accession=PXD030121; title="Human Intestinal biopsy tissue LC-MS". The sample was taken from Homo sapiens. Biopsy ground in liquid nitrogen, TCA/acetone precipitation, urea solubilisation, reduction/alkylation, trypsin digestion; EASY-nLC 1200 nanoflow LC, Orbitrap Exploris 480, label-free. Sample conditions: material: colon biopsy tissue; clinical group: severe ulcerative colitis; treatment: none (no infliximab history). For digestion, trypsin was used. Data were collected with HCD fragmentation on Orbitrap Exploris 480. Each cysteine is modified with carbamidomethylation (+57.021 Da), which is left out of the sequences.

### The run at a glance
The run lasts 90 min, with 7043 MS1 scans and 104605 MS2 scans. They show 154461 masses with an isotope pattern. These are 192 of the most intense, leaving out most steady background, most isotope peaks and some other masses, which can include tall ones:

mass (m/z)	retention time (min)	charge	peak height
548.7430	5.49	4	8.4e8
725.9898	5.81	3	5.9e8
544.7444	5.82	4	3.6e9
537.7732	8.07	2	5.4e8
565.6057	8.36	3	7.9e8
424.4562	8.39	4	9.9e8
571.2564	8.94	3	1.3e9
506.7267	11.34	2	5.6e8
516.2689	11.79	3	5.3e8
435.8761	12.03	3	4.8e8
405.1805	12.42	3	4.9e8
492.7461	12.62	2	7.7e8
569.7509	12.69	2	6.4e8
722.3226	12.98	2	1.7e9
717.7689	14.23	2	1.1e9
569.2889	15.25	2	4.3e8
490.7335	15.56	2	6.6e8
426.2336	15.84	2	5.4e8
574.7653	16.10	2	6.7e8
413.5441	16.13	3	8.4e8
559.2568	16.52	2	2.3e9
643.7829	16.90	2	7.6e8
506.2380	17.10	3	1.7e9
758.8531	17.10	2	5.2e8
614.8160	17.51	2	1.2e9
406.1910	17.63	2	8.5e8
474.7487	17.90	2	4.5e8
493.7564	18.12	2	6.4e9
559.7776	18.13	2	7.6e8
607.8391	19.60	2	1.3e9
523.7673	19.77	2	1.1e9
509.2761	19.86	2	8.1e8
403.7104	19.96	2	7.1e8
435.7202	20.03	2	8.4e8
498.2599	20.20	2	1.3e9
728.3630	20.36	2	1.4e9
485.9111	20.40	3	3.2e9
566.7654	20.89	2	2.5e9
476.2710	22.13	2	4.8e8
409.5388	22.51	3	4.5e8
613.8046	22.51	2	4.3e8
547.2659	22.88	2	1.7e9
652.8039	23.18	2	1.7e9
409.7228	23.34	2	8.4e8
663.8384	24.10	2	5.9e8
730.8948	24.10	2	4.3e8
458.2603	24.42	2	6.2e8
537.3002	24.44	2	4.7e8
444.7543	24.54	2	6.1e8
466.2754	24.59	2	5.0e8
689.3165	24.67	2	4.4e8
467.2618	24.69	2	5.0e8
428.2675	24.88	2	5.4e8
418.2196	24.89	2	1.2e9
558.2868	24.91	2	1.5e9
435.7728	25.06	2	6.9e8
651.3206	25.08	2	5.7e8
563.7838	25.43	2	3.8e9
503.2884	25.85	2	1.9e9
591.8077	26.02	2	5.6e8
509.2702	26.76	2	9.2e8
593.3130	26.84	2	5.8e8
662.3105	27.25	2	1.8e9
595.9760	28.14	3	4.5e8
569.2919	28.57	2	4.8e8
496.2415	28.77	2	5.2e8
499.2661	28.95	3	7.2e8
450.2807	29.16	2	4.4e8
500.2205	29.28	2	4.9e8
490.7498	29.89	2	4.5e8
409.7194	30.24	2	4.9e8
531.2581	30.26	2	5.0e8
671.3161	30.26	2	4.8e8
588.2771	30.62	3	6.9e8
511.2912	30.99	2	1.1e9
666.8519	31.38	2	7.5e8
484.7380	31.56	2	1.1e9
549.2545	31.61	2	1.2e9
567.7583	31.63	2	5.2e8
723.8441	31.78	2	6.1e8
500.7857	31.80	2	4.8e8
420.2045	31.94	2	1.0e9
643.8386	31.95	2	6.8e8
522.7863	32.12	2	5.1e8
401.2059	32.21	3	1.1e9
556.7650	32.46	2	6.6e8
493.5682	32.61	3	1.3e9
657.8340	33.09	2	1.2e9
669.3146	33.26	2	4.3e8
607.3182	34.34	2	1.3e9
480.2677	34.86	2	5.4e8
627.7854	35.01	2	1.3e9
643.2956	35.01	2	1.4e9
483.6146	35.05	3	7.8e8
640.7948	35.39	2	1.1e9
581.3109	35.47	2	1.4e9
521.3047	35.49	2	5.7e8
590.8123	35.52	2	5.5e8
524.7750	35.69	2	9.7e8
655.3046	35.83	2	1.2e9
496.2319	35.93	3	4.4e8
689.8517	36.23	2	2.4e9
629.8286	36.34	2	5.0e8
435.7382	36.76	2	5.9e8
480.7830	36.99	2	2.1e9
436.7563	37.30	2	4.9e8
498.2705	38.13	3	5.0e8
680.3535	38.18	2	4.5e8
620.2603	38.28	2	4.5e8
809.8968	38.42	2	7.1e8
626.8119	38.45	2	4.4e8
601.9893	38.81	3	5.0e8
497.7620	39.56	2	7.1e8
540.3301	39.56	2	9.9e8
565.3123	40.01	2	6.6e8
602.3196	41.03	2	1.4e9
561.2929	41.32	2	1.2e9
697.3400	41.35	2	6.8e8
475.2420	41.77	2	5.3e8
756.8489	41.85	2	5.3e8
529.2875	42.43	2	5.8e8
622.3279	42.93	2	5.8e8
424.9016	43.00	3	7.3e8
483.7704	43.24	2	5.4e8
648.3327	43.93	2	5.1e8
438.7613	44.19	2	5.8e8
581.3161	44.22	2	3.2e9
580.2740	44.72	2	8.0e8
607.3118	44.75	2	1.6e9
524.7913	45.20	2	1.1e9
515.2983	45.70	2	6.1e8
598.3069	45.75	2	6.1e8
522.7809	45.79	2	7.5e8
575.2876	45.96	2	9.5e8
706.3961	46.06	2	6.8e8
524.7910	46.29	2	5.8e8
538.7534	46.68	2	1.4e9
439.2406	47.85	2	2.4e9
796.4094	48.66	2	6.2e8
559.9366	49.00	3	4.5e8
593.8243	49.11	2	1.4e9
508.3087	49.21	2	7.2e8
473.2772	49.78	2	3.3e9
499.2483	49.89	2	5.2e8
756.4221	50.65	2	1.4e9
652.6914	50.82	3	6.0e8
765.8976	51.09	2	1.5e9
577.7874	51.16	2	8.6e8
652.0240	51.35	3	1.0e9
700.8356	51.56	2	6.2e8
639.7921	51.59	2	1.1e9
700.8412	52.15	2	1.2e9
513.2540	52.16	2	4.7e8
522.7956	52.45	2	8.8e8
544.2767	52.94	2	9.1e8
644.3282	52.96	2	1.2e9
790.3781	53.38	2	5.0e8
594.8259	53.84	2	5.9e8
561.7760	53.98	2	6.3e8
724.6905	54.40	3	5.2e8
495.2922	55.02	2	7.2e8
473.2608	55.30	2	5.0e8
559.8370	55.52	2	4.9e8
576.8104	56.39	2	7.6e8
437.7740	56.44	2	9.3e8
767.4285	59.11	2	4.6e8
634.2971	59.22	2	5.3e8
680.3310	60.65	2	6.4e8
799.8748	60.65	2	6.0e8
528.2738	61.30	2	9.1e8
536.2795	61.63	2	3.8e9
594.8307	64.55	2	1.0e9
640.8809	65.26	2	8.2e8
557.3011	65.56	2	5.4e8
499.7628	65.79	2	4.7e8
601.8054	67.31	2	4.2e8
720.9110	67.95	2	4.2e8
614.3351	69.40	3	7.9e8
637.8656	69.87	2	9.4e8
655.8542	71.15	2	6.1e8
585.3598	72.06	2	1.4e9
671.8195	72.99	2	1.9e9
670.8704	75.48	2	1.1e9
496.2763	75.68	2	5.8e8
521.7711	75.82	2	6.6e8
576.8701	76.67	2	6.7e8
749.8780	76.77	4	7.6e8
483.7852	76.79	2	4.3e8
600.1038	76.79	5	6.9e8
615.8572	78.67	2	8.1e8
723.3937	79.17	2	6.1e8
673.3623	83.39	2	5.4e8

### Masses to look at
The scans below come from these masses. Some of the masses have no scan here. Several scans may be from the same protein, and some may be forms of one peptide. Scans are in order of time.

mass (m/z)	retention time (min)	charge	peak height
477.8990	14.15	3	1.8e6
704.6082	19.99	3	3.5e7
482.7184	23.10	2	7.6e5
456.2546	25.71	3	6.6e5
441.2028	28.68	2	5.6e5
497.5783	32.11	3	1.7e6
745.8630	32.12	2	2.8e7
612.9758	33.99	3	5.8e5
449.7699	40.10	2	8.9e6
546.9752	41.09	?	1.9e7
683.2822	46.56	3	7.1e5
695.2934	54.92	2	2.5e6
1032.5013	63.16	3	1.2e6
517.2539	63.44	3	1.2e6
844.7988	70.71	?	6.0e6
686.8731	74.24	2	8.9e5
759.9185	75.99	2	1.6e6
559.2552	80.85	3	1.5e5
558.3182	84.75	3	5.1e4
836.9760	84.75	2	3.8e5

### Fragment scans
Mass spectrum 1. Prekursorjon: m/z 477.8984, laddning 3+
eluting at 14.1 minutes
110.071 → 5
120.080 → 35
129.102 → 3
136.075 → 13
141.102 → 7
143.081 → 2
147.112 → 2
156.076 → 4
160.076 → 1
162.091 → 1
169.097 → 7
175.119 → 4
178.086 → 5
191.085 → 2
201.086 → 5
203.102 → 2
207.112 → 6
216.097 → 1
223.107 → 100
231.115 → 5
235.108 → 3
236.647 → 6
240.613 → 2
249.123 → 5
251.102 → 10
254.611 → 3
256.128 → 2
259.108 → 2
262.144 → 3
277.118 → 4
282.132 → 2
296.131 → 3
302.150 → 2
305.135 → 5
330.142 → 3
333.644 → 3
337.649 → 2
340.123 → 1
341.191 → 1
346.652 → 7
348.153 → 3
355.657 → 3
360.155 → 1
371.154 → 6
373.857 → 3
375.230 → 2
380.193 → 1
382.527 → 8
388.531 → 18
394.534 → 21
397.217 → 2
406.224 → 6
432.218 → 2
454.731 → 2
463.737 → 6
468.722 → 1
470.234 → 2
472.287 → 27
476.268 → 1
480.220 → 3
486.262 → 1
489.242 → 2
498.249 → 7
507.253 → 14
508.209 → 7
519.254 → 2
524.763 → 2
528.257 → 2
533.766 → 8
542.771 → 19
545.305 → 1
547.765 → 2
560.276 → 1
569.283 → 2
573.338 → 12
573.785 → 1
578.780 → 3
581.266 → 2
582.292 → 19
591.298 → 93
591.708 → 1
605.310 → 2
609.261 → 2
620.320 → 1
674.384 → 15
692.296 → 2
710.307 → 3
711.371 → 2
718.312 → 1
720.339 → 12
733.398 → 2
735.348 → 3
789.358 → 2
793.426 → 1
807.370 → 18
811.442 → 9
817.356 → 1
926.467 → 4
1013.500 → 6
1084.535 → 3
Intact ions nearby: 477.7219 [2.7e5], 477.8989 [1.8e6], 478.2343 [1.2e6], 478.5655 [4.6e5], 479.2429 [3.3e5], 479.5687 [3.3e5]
What each peak is: no assignments
What it could be: unassigned

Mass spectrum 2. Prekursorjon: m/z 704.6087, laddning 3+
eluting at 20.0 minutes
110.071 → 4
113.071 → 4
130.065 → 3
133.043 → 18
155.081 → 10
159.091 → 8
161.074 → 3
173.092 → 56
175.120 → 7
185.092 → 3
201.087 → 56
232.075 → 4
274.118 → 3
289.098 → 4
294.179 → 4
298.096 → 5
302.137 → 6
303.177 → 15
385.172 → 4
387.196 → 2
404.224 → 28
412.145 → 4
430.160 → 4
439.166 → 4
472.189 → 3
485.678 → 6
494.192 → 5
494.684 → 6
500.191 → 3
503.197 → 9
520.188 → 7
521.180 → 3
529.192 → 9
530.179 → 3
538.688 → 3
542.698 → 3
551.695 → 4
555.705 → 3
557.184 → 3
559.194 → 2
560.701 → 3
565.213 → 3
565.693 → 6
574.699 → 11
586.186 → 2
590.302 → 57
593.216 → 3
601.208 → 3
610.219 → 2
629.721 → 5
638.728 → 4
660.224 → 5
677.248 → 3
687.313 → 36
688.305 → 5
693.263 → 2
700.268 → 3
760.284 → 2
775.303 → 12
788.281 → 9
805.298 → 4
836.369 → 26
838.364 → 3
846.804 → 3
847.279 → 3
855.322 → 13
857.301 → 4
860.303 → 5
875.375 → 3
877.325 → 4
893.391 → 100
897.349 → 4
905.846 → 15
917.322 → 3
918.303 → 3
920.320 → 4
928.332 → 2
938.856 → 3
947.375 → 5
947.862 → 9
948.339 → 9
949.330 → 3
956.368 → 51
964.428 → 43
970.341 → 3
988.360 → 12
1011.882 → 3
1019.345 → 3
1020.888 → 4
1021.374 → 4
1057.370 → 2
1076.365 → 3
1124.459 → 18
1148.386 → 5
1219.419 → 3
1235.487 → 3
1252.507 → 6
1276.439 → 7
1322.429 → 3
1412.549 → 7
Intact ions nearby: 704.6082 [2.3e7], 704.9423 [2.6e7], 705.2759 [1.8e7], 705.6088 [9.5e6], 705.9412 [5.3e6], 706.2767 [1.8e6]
What each peak is: 175.12 y1 +R, 303.18 y3 +GA, 404.22 y4 +T, 590.30 y5 +W, 836.37 y7 +MD, 893.39 y8 +G, 964.43 y9 +A, 1124.46 y10 +C, 1252.51 y11 +Q, 1412.55 y12 +C, 775.30 y13^2 +H, 855.32 y14^2 +C, 905.85 y15^2 +T, 956.37 y16^2 +T, 1020.89 y17^2 +E, 201.09 b2 +AE, 302.14 b3 +T, 700.27 b6 +TCH, 860.30 b7 +C, 988.36 b8 +Q, 494.68 b8^2, 1148.39 b9 +C, 574.70 b9^2, 1219.42 b10 +A, 610.22 b10^2, 1276.44 b11 +G, 638.73 b11^2, 387.20 y4-NH3, 687.31 y6-H2O, 688.31 y6-NH3, 875.38 y8-H2O, 1235.49 y11-NH3, 846.80 y14-NH3^2, 947.86 y16-NH3^2, 1011.88 y17-H2O^2, 385.17 b4-H2O, 970.34 b8-H2O, 485.68 b8-H2O^2, 565.69 b9-H2O^2, 601.21 b10-H2O^2, 629.72 b11-H2O^2, 173.09 a2, 232.08 int CA, 289.10 int CQ, 298.10 int CH, 500.19 int TTCH, 586.19 int CHCQ, 110.07 imm H, 133.04 imm C(cam), 159.09 imm W
What it could be:
1. AETTCHCQCAGMDWTGAR (99%)
Protein: Resistin (RETN, Q9HD89)

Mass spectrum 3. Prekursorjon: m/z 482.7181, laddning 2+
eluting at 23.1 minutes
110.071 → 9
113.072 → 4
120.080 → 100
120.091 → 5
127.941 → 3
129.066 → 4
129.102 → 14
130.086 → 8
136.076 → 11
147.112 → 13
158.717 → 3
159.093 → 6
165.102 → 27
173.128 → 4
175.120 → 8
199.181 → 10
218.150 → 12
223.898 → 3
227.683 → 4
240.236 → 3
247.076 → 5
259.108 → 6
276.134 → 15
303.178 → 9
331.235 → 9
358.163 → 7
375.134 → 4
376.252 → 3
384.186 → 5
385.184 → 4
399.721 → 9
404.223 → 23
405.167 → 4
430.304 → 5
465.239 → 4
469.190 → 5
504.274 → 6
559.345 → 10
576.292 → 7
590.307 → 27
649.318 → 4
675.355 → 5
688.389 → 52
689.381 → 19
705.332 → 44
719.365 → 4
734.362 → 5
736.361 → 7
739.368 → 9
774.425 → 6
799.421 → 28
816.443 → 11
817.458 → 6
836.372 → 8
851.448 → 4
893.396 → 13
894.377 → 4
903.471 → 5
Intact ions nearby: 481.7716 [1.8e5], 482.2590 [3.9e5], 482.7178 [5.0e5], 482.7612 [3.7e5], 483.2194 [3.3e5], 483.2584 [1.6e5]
Relative to scan 2, the neutral mass is about 1147.38 Da lighter. Shared peaks include scan 2's y1, y3, y4, y5, y7 and y8.
What each peak is: 175.12 y1 +R, 303.18 y3 +GA, 404.22 y4 +T, 590.31 y5 +W, 705.33 y6 +D, 836.37 y7 +M, 893.40 y8 +G, 129.07 b2 +AG, 375.13 b4 +MD, 159.09 imm W
What it could be:
1. AGMDWTGAR (99%)
Protein: Resistin (RETN, Q9HD89)

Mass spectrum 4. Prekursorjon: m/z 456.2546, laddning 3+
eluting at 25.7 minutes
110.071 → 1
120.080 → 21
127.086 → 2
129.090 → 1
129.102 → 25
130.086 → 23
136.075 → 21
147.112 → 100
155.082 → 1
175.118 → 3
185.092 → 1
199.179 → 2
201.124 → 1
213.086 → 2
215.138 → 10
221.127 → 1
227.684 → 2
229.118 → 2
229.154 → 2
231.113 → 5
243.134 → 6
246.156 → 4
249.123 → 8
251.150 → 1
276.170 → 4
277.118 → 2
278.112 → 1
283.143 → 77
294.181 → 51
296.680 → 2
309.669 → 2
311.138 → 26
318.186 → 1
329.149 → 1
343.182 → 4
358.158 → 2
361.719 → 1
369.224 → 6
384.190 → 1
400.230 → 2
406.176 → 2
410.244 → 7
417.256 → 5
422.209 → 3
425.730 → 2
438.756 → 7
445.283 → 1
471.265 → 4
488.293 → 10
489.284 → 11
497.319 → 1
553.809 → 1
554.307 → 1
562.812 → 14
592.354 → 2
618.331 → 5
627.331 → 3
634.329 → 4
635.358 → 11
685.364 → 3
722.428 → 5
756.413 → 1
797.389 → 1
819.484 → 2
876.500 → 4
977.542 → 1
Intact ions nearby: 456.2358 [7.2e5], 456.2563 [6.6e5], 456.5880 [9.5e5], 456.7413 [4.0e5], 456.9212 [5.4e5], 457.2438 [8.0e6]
What each peak is: 175.12 y1 +R, 369.22 y3 +PP, 497.32 y4 +K, 722.43 y6 +PQ, 361.72 y6^2, 819.48 y7 +P, 410.24 y7^2, 876.50 y8 +G, 438.76 y8^2, 977.54 y9 +T, 489.28 y9^2, 562.81 y10^2 +F, 627.33 y11^2 +E, 243.13 b2 +LE, 553.81 y10-H2O^2, 554.31 y10-NH3^2, 618.33 y11-H2O^2, 215.14 a2, 120.08 imm F
What it could be:
1. LEFTGPPQKPPR (99%)
Protein: Protein-tyrosine kinase 2-beta (PTK2B, Q14289)

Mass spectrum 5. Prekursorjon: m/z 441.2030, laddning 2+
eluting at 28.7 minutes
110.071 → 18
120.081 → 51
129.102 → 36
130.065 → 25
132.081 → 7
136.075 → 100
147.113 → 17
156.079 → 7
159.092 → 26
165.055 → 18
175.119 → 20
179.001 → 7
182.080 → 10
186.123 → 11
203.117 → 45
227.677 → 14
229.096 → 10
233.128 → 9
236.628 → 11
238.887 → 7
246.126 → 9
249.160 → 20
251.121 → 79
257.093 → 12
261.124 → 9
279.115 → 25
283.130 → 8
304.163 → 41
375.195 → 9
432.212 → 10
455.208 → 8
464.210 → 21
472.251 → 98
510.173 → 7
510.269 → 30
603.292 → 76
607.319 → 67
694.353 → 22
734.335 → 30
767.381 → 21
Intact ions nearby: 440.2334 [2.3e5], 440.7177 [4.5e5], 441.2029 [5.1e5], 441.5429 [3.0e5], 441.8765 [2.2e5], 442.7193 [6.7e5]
What each peak is: 175.12 y1 +R, 304.16 y2 +E, 375.20 y3 +A, 472.25 y4 +P, 236.63 y4^2, 603.29 y5 +M, 734.34 y6 +M, 279.12 b2 +FM, 251.12 a2, 120.08 imm F
What it could be:
1. FMMPAER (99%)
Protein: Bifunctional peptidase and (3S)-lysyl hydroxylase JMJD7 (JMJD7, P0C870) (or a close relative)

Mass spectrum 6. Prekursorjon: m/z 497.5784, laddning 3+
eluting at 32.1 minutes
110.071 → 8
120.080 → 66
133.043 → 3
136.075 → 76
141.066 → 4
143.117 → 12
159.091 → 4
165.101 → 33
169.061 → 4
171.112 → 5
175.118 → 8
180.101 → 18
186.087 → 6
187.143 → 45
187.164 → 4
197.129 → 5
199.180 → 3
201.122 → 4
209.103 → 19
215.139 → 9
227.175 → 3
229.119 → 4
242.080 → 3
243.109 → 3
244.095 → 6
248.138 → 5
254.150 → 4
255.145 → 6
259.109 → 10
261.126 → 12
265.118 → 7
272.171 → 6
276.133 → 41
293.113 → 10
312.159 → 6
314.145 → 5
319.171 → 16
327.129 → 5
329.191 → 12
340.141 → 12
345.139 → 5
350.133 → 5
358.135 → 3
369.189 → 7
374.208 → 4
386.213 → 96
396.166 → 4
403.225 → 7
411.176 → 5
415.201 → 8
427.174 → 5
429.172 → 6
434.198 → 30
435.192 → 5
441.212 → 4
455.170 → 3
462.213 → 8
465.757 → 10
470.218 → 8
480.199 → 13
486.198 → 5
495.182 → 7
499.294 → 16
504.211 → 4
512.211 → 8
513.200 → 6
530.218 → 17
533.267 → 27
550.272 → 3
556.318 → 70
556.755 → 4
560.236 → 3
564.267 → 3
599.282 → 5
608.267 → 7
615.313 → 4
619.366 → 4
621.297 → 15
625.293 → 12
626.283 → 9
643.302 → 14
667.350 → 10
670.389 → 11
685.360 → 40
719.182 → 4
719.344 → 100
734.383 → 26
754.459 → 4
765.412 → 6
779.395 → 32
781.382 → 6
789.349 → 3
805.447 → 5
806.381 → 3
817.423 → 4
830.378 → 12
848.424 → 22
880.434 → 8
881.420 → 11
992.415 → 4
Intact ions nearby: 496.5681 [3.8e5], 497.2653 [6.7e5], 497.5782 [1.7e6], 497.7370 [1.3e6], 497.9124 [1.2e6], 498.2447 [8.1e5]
What each peak is: 175.12 y1 +R, 272.17 y2 +P, 329.19 y3 +G, 165.10 y3^2, 386.21 y4 +G, 499.29 y5 +I, 556.32 y6 +G, 685.36 y7 +E, 848.42 y8 +Y, 186.09 b2 +AN, 314.15 b3 +Q, 429.17 b4 +D, 530.22 b5 +T, 643.30 b6 +I, 255.15 y2-NH3, 369.19 y4-NH3, 667.35 y7-H2O, 169.06 b2-NH3, 512.21 b5-H2O, 625.29 b6-H2O, 327.13 int QDT-H2O, 345.14 int QDT, 350.13 int YEG, 358.14 int NQD, 136.08 imm Y
What it could be:
1. ANQDTIYEGIGGPR (99%)
Protein: Collagen alpha-1(V) chain (COL5A1, P20908)

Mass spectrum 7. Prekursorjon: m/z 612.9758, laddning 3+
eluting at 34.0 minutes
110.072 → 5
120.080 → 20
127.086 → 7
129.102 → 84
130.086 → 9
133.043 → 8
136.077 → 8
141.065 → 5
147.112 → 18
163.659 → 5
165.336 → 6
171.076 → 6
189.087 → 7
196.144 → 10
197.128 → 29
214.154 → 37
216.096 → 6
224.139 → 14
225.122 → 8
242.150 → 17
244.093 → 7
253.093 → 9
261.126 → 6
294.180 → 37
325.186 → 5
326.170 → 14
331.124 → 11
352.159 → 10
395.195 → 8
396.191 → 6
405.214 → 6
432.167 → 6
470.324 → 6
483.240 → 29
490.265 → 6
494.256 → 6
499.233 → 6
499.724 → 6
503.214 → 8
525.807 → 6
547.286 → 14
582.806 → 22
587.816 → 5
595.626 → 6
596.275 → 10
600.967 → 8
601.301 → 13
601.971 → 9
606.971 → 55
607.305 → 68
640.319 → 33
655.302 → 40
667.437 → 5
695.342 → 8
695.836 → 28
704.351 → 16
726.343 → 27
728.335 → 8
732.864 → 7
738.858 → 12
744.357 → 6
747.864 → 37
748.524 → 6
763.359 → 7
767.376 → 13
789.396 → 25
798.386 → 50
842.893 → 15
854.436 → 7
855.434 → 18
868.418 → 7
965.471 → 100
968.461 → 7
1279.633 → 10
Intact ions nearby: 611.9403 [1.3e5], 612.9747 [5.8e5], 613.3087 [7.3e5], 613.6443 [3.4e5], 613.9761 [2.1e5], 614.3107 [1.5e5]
What each peak is: 147.11 y1 +K, 294.18 y2 +F, 494.26 y4 +AE, 767.38 y6 +CL, 868.42 y7 +T, 965.47 y8 +P, 483.24 y8^2, 547.29 y9^2 +K, 582.81 y10^2 +A, 1279.63 y11 +D, 640.32 y11^2, 704.35 y12^2 +Q, 747.86 y13^2 +S, 798.39 y14^2 +T, 242.15 b2 +QL, 744.36 b7, 129.10 y1-H2O, 130.09 y1-NH3, 405.21 y3-H2O, 695.34 y12-H2O^2, 695.84 y12-NH3^2, 738.86 y13-H2O^2, 224.14 b2-H2O, 225.12 b2-NH3, 325.19 b3-H2O, 326.17 b3-NH3, 655.30 b6-H2O, 726.34 b7-H2O, 854.44 b8-H2O, 763.36 b14-H2O^2, 214.15 a2, 606.97 precursor-H2O^3, 607.31 precursor-NH3^3, 171.08 int TS-H2O, 189.09 int TS, 216.10 int SQ, 244.09 int QD, 331.12 int SQD, 120.08 imm F, 133.04 imm C(cam)
What it could be:
1. QLTSQDAKPTCLAEFK (99%)
Protein: Protein-tyrosine kinase 2-beta (PTK2B, Q14289)

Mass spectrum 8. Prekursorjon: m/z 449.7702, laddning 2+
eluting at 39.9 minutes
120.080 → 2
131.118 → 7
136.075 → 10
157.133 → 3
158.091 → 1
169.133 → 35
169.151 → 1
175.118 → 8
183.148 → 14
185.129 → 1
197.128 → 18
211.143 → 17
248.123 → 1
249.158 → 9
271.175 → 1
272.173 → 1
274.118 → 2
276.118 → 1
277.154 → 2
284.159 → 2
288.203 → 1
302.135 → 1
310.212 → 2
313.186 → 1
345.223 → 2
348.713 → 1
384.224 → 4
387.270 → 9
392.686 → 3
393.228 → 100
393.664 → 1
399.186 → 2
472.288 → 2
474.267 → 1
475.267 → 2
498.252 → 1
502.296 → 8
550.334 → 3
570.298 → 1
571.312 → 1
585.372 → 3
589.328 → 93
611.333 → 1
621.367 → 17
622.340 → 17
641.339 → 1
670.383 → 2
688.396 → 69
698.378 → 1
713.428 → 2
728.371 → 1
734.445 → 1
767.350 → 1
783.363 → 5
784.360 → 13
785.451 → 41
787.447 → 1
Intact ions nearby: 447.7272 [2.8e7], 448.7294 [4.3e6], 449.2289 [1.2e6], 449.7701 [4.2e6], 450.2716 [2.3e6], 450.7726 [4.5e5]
What each peak is: 175.12 y1 +R, 288.20 y2 +L, 387.27 y3 +V, 502.30 y4 +D, 589.33 y5 +S, 688.40 y6 +V, 785.45 y7 +P, 393.23 y7^2, 211.14 b2 +LP, 310.21 b3 +V, 611.33 b6 +SDV, 158.09 y1-NH3, 271.18 y2-NH3, 571.31 y5-H2O, 670.38 y6-H2O, 384.22 y7-H2O^2, 183.15 a2, 169.13 int PV-CO, 197.13 int PV, 284.16 int PVS, 302.14 int VSD, 399.19 int PVSD, 498.25 int PVSDV
What it could be:
1. LPVSDVLR (99%)
Protein: Lysophosphatidylcholine acyltransferase 2 (LPCAT2, Q7L5N7)

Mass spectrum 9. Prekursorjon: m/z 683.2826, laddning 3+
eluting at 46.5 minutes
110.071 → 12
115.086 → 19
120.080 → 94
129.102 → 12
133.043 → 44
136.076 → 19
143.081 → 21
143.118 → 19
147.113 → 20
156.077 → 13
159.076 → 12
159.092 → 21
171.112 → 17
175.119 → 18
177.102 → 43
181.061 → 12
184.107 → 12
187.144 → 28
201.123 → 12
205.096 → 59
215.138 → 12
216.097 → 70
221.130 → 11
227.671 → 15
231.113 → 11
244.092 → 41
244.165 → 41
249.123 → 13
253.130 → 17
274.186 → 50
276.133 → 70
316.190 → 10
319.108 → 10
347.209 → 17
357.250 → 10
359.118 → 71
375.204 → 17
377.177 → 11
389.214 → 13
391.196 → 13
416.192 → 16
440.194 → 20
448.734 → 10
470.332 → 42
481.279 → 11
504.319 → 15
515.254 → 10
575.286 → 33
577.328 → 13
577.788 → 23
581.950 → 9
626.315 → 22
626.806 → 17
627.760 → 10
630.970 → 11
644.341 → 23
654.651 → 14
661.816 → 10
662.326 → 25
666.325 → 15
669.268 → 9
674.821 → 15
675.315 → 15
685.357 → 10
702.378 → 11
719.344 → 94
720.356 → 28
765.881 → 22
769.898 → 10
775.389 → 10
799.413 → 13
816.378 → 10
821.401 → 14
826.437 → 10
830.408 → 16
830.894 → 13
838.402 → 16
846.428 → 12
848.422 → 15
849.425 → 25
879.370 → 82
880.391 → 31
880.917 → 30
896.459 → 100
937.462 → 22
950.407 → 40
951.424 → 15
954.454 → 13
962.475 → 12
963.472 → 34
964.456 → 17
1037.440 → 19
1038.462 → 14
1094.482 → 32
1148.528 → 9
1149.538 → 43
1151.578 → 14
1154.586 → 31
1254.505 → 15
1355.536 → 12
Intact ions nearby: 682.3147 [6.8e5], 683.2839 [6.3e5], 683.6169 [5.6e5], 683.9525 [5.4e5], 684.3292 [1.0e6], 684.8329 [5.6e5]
What each peak is: 175.12 y1 +R, 274.19 y2 +V, 389.21 y3 +D, 575.29 y4 +W, 662.33 y5 +S, 719.34 y6 +G, 879.37 y7 +C, 440.19 y7^2, 950.41 y8 +A, 1037.44 y9 +S, 1094.48 y10 +G, 1254.51 y11 +C, 627.76 y11^2, 1355.54 y12 +T, 205.10 b2 +GF, 276.13 b3 +A, 375.20 b4 +V, 669.27 y12-H2O^2, 515.25 b6-H2O, 177.10 a2, 347.21 a4, 216.10 int GSA, 319.11 int TGC, 120.08 imm F, 133.04 imm C(cam), 159.09 imm W
What it could be:
1. GFAVTGCTCGSACGSWDVR (99%)
Protein: Resistin (RETN, Q9HD89)

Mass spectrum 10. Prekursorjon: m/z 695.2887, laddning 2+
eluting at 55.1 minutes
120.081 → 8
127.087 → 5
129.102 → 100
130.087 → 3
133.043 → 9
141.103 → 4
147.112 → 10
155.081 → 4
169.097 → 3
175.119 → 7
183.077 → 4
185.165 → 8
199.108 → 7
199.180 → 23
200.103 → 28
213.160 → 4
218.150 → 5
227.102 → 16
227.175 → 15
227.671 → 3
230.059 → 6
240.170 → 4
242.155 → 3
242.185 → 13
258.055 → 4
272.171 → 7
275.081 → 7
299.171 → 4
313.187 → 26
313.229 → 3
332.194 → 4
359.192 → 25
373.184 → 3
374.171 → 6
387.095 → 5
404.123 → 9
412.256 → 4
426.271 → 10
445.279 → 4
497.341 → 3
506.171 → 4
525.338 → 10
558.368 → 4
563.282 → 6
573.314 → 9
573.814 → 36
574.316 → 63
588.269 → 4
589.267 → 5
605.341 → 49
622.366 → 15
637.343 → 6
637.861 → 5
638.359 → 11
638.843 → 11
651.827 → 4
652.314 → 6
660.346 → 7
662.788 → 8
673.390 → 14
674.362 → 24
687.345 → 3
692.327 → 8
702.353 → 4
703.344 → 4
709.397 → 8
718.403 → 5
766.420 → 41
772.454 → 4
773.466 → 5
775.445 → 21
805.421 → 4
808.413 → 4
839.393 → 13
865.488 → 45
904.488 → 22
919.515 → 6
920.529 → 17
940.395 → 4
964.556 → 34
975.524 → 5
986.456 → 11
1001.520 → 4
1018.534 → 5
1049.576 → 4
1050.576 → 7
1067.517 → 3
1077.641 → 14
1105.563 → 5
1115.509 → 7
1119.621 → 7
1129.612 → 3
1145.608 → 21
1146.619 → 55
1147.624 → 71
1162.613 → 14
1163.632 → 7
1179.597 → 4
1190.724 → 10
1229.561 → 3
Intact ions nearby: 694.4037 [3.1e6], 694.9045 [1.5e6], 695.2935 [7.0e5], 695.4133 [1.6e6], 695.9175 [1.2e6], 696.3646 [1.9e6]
What each peak is: 147.11 y1 +K, 359.19 y3 +PD, 563.28 y5 +GF, 692.33 y6 +E, 839.39 y7 +F, 986.46 y8 +F, 1115.51 y9 +E, 275.08 b2 +CN, 404.12 b3 +E, 129.10 y1-H2O, 130.09 y1-NH3, 258.06 b2-NH3, 387.10 b3-NH3, 133.04 a1, 120.08 imm F
What it could be:
1. CNEFFEGFPDK (90%)
Protein: Protein S100-A4 (S100A4, P26447)

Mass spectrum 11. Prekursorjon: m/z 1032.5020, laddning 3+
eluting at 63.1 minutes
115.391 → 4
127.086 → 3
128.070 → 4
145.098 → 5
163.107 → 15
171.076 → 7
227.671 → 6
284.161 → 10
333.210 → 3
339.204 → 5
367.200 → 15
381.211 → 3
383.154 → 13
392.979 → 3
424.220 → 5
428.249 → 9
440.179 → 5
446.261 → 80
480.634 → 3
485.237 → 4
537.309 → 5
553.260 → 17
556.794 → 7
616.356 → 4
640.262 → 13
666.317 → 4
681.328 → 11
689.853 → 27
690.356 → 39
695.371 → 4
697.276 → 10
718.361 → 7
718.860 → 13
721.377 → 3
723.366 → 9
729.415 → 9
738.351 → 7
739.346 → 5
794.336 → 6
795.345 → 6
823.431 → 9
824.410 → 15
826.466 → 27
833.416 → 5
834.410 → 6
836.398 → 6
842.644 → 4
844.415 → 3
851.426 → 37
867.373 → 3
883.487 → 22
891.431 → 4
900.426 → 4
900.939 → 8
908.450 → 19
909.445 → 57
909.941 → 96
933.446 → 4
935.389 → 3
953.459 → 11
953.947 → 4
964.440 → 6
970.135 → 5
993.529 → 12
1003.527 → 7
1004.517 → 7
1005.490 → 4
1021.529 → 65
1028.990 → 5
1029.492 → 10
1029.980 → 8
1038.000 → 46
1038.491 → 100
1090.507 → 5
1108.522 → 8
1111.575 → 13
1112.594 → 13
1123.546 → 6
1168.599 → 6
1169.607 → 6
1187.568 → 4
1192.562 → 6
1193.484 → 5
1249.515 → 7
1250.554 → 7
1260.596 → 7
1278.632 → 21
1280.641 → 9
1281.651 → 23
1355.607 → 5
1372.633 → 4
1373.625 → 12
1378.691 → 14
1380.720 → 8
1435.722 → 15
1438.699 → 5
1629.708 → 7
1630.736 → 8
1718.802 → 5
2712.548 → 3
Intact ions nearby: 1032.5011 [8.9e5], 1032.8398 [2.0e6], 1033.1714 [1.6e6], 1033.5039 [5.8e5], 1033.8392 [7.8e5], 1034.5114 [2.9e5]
What each peak is: no assignments
What it could be: no reliable match

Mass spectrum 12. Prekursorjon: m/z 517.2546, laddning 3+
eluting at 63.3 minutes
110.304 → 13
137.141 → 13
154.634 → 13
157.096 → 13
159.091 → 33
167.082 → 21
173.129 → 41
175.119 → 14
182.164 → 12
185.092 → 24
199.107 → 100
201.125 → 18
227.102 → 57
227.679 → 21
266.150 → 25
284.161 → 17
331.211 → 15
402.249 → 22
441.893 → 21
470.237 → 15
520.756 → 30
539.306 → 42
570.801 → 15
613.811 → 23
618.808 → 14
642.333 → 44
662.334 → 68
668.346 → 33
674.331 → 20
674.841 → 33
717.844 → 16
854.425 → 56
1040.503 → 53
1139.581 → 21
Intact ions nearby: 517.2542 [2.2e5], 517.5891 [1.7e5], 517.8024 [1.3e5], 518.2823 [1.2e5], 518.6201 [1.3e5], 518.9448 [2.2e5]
What each peak is: 175.12 y1 +R, 331.21 y3 +GV, 402.25 y4 +A, 539.31 y5 +H, 668.35 y6 +E, 854.43 y7 +W, 1040.50 y8 +W, 520.76 y8^2, 1139.58 y9 +V, 613.81 y10^2 +S, 662.33 y11^2 +P, 441.89 y11^3, 227.10 b2 +PE, 717.84 y12-H2O^2, 199.11 a2, 157.10 int GV, 167.08 int PS-H2O, 185.09 int PS, 266.15 int PSV-H2O, 284.16 int PSV, 470.24 int PSVW, 159.09 imm W
What it could be:
1. PEPSVWWEHAGVR (99%)
Protein: Inactive tyrosine-protein kinase 7 (PTK7, Q13308)

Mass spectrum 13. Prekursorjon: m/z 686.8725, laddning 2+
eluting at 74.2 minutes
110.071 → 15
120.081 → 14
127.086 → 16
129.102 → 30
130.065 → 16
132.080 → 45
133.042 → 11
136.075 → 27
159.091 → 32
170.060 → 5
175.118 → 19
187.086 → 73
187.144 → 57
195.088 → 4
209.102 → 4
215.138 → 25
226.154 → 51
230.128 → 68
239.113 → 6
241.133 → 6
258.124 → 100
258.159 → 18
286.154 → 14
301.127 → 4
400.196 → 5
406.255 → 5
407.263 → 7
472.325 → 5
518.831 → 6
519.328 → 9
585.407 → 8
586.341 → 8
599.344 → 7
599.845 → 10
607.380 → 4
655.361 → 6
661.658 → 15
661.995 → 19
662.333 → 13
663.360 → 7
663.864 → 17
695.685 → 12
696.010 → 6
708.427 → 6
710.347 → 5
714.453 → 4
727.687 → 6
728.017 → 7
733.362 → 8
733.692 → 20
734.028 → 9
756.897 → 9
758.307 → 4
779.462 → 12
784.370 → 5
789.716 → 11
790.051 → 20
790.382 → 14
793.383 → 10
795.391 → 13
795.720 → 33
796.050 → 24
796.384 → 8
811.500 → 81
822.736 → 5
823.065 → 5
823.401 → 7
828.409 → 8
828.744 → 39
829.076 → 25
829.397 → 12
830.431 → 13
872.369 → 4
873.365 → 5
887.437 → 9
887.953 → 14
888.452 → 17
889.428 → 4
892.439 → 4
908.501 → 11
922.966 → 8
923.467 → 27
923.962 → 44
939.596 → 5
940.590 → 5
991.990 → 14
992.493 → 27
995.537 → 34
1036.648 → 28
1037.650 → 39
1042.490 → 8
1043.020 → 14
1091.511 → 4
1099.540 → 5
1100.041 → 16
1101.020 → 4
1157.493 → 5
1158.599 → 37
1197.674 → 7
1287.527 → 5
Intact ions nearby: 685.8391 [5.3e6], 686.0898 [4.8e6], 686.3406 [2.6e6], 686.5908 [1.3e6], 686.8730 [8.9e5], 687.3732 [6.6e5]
What each peak is: 407.26 y3 +FIK, 607.38 y5 +SL, 708.43 y6 +T, 779.46 y7 +A, 908.50 y8 +E, 995.54 y9 +S, 1158.60 y10 +Y, 215.14 b2 +TL, 129.10 y1-H2O, 187.14 a2, 120.08 imm F, 136.08 imm Y
What it could be:
1. TLYSEATSLFIK (90%)
Protein: Acyl-coenzyme A thioesterase THEM4 (THEM4, Q5T1C6)

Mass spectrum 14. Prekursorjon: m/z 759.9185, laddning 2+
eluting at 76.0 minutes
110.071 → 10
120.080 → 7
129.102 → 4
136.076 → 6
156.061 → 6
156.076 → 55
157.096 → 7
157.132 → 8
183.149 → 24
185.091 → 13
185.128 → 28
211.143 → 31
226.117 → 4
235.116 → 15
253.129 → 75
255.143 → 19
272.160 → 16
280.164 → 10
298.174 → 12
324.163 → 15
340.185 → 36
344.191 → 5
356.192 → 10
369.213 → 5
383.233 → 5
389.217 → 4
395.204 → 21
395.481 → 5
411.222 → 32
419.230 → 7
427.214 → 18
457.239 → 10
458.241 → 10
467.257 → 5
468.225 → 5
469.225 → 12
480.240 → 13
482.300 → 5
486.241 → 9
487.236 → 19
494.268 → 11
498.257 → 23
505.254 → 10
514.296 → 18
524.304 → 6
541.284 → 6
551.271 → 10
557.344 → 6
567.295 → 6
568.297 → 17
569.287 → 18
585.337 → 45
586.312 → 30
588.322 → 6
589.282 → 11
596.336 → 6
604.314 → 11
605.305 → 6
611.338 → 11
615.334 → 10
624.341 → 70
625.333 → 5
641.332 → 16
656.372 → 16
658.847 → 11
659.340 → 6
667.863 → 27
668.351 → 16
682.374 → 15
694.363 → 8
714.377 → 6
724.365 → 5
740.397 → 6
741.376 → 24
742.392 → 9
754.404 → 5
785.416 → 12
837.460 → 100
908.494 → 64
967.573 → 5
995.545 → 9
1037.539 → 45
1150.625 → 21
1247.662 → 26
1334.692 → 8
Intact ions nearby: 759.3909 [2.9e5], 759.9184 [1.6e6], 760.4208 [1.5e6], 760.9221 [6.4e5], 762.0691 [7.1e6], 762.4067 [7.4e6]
What each peak is: 156.08 y1 +H, 253.13 y2 +P, 324.16 y3 +A, 395.20 y4 +A, 494.27 y5 +V, 641.33 y6 +F, 740.40 y7 +V, 837.46 y8 +P, 419.23 y8^2, 908.49 y9 +A, 1037.54 y10 +E, 1150.63 y11 +L, 1247.66 y12 +P, 624.34 y12^2, 1334.69 y13 +S, 667.86 y13^2, 185.13 b2 +IA, 272.16 b3 +S, 369.21 b4 +P, 482.30 b5 +L, 611.34 b6 +E, 682.37 b7 +A, 235.12 y2-H2O, 615.33 y12-H2O^2, 658.85 y13-H2O^2, 694.36 y14-H2O^2, 157.13 a2, 157.10 int SP-CO, 183.15 int PL-CO, 185.09 int SP, 211.14 int PL, 280.16 int SPL-H2O, 298.17 int SPL, 340.19 int PLE, 389.22 int FVAA, 411.22 int PLEA, 427.21 int SPLE, 585.34 int PVFVAA, 110.07 imm H, 120.08 imm F
What it could be:
1. IASPLEAPVFVAAPH (99%)
Protein: Lysophosphatidylcholine acyltransferase 2 (LPCAT2, Q7L5N7)

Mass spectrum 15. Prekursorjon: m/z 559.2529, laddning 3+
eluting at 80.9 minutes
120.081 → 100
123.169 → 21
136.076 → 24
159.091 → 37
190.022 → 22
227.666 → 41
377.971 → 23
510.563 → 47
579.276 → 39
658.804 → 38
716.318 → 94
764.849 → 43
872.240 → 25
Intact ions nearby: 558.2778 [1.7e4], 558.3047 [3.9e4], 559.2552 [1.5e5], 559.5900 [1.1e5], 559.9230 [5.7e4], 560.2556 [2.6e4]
What each peak is: 579.28 y4, 658.80 y9^2, 716.32 y10^2 +D, 764.85 y11^2 +P, 120.08 imm F, 159.09 imm W
What it could be:
1. FPDWLDHWMLCR (90%)
Protein: Metalloreductase STEAP4 (STEAP4, Q687X5)

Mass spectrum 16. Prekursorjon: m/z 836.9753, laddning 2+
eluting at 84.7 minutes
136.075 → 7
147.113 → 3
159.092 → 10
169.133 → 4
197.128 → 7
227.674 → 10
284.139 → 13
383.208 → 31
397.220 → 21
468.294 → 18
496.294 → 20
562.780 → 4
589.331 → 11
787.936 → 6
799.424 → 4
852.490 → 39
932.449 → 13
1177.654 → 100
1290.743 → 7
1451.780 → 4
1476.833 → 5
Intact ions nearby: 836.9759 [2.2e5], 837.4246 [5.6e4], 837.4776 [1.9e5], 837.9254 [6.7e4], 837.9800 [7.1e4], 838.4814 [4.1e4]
What each peak is: 852.49 y8, 1177.65 y11 +PLD, 589.33 y11^2, 1290.74 y12 +I, 1476.83 y13 +W, 197.13 b2 +VP, 383.21 b3 +W, 496.29 b4 +I, 169.13 a2, 468.29 a4, 284.14 int PW, 397.22 int PWI, 159.09 imm W
What it could be:
1. VPWIPLDPLAPDLAR (90%)
Protein: Bifunctional peptidase and (3S)-lysyl hydroxylase JMJD7 (JMJD7, P0C870)

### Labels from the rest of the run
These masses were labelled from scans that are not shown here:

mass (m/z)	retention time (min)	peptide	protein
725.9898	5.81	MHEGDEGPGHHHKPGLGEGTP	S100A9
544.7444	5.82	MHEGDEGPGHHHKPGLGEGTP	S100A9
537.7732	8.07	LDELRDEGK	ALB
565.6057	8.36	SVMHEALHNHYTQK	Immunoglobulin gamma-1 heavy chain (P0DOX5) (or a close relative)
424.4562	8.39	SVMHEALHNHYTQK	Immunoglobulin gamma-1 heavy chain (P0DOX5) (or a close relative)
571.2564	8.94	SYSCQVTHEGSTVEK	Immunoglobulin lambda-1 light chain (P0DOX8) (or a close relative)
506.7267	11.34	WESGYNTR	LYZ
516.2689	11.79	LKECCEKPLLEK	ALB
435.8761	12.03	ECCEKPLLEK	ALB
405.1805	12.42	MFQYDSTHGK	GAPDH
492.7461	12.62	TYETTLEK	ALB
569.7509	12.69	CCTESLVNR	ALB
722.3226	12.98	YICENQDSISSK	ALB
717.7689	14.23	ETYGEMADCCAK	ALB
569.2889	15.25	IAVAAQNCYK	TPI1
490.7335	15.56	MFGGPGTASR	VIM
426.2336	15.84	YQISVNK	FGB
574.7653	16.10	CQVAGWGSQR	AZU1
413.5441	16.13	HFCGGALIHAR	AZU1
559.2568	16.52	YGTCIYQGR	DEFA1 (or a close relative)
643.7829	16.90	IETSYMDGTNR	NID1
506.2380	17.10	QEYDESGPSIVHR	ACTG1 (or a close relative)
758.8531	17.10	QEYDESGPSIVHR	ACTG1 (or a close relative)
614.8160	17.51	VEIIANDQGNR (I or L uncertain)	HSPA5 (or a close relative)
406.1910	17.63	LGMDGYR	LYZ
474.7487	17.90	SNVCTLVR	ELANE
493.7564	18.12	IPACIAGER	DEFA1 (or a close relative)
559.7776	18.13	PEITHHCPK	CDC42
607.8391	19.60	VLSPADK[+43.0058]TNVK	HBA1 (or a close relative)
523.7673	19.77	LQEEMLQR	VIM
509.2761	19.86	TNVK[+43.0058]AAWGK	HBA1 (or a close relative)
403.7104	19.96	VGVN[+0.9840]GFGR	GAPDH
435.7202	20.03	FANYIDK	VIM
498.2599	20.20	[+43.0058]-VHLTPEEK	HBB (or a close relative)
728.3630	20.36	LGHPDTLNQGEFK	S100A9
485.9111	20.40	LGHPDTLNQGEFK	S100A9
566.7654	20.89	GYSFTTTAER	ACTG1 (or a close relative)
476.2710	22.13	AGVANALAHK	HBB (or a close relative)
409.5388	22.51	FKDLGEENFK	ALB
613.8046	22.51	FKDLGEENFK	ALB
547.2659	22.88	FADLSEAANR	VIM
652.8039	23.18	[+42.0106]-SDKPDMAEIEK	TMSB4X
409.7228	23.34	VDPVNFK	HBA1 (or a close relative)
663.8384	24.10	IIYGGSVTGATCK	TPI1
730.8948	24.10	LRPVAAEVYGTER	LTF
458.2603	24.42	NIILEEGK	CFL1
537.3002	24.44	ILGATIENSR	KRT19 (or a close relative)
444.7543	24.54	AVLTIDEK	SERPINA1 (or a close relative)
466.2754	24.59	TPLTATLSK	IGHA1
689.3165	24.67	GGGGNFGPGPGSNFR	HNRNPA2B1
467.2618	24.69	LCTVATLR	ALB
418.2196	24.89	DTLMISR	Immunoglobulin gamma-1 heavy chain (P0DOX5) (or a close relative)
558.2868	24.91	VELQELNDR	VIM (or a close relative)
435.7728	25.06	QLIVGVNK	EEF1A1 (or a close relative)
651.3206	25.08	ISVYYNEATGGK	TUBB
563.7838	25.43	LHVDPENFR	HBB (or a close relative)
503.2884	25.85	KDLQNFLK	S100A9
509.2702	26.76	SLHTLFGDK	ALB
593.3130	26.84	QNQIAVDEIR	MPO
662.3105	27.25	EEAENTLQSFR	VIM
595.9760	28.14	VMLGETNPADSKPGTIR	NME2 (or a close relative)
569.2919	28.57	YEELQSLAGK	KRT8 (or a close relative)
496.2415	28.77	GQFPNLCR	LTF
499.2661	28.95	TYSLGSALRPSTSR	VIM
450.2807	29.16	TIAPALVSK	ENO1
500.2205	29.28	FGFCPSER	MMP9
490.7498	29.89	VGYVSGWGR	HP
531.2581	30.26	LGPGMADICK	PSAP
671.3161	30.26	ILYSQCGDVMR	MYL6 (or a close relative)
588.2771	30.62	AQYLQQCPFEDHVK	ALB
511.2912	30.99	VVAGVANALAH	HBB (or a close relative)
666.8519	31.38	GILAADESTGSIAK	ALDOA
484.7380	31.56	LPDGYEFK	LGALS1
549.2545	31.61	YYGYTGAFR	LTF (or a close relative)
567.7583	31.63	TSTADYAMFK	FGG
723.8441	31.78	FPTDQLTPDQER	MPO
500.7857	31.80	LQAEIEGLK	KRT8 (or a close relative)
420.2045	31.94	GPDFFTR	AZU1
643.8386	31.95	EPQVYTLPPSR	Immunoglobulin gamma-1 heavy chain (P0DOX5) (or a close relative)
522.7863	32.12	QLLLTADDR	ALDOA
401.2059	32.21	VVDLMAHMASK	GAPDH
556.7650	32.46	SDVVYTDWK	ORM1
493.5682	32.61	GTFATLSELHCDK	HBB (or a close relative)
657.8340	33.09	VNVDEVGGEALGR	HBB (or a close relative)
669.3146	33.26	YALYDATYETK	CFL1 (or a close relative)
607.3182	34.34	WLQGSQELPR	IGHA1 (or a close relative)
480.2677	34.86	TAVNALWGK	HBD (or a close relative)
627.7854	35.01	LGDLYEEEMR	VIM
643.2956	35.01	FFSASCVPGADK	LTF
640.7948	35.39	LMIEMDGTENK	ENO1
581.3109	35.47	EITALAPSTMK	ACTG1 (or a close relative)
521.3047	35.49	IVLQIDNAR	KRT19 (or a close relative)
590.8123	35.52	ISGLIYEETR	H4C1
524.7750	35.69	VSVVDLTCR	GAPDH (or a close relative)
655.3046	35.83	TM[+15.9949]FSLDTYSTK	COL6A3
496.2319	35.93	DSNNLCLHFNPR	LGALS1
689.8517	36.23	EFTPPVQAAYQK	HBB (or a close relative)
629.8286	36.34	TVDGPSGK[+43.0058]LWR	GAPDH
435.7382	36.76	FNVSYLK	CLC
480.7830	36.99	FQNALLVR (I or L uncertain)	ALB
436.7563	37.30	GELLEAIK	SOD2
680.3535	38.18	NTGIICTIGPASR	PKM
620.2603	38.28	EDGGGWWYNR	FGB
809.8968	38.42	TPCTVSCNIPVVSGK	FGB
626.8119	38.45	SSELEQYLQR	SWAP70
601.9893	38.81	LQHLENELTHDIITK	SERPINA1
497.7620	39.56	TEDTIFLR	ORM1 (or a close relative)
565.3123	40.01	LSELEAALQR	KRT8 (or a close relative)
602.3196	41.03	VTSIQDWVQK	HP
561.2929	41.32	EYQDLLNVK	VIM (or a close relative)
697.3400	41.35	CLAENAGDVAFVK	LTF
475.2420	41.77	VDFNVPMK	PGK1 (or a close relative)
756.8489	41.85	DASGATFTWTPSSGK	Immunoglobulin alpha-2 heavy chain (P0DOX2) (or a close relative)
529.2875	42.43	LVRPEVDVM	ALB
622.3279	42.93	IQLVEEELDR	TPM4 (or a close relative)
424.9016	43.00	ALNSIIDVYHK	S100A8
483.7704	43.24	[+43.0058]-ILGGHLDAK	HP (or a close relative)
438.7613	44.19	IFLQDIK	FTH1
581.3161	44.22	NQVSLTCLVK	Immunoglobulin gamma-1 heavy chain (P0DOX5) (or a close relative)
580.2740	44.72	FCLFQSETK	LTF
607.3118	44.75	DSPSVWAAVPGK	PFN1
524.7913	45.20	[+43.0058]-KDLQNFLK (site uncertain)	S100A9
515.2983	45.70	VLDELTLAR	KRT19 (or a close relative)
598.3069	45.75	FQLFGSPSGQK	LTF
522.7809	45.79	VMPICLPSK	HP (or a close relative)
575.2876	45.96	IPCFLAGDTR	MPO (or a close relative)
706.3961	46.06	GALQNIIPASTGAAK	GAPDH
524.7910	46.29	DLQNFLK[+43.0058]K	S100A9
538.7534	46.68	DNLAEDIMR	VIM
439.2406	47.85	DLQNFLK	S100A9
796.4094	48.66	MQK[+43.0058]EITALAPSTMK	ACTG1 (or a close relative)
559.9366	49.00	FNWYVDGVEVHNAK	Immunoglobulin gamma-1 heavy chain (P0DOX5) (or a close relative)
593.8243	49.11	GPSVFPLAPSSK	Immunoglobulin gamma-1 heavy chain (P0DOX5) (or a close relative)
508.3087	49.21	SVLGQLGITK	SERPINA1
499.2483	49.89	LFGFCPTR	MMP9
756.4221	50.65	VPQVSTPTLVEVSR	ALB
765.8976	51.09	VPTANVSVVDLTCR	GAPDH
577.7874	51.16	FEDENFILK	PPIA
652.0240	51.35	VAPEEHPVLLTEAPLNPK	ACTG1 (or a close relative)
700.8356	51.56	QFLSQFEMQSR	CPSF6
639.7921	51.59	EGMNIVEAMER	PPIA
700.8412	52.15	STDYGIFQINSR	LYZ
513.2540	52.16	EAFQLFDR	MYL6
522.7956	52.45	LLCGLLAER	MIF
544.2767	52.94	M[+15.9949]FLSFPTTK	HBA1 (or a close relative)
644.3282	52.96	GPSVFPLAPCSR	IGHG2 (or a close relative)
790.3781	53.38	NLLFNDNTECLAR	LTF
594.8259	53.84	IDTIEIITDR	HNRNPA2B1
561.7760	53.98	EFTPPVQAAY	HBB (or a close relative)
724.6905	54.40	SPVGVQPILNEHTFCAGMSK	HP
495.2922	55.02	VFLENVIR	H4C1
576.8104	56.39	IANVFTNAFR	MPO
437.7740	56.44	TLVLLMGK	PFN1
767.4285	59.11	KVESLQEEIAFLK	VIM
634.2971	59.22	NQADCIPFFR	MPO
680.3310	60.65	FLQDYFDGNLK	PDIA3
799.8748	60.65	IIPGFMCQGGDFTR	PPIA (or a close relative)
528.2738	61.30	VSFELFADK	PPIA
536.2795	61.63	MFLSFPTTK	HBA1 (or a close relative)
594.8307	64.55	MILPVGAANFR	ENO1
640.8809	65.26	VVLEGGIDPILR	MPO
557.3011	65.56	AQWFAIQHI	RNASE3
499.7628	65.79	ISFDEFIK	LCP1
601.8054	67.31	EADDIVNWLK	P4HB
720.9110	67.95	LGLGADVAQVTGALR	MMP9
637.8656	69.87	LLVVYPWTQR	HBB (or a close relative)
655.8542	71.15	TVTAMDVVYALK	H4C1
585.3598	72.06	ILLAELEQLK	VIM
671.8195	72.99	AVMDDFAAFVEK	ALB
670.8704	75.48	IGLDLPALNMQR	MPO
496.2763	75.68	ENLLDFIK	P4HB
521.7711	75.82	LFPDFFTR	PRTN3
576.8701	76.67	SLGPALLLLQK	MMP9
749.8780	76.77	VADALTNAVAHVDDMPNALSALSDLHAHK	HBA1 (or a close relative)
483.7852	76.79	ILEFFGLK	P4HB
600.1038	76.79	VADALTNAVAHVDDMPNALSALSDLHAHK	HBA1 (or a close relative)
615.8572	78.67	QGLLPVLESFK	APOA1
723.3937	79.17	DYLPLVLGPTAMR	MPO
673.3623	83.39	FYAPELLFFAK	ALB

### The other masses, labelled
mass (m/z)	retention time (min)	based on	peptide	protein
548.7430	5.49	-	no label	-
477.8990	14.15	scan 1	no label	-
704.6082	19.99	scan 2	AETTCHCQCAGMDWTGAR	RETN
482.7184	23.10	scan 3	AGMDWTGAR	RETN
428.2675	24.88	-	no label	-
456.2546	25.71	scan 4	LEFTGPPQKPPR	PTK2B
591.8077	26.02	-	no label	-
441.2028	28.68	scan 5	FMMPAER	JMJD7 (or a close relative)
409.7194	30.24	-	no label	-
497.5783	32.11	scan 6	ANQDTIYEGIGGPR	COL5A1
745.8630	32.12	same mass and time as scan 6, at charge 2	ANQDTIYEGIGGPR	COL5A1
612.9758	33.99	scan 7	QLTSQDAKPTCLAEFK	PTK2B
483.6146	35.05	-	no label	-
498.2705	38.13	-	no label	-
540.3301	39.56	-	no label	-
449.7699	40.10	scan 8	LPVSDVLR	LPCAT2
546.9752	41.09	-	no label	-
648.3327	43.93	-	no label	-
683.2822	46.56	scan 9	GFAVTGCTCGSACGSWDVR	RETN
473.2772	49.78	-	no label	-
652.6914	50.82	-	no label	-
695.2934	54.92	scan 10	CNEFFEGFPDK	S100A4
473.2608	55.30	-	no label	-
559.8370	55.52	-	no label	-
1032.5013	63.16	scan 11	no label	-
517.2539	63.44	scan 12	PEPSVWWEHAGVR	PTK7
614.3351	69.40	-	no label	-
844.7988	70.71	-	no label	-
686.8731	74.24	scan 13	TLYSEATSLFIK	THEM4
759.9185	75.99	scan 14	IASPLEAPVFVAAPH	LPCAT2
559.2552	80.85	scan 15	FPDWLDHWMLCR	STEAP4
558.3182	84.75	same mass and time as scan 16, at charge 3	VPWIPLDPLAPDLAR	JMJD7
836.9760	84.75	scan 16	VPWIPLDPLAPDLAR	JMJD7

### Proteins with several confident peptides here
- Scans 2, 3 and 9: 3 peptides of Resistin (RETN, Q9HD89). These scans cover residues 66-102 of its 108 residues.
- Scans 4 and 7: 2 peptides of Protein-tyrosine kinase 2-beta (PTK2B, Q14289). These scans cover residues 288-303 and 850-861 of its 1009 residues.
- Scans 5 and 16: 2 peptides of Bifunctional peptidase and (3S)-lysyl hydroxylase JMJD7 (JMJD7, P0C870). These scans cover residues 99-105 and 235-249 of its 316 residues. 1 of the peptides could also come from a close relative.
- Scans 8 and 14: 2 peptides of Lysophosphatidylcholine acyltransferase 2 (LPCAT2, Q7L5N7). These scans cover residues 132-146 and 390-397 of its 544 residues.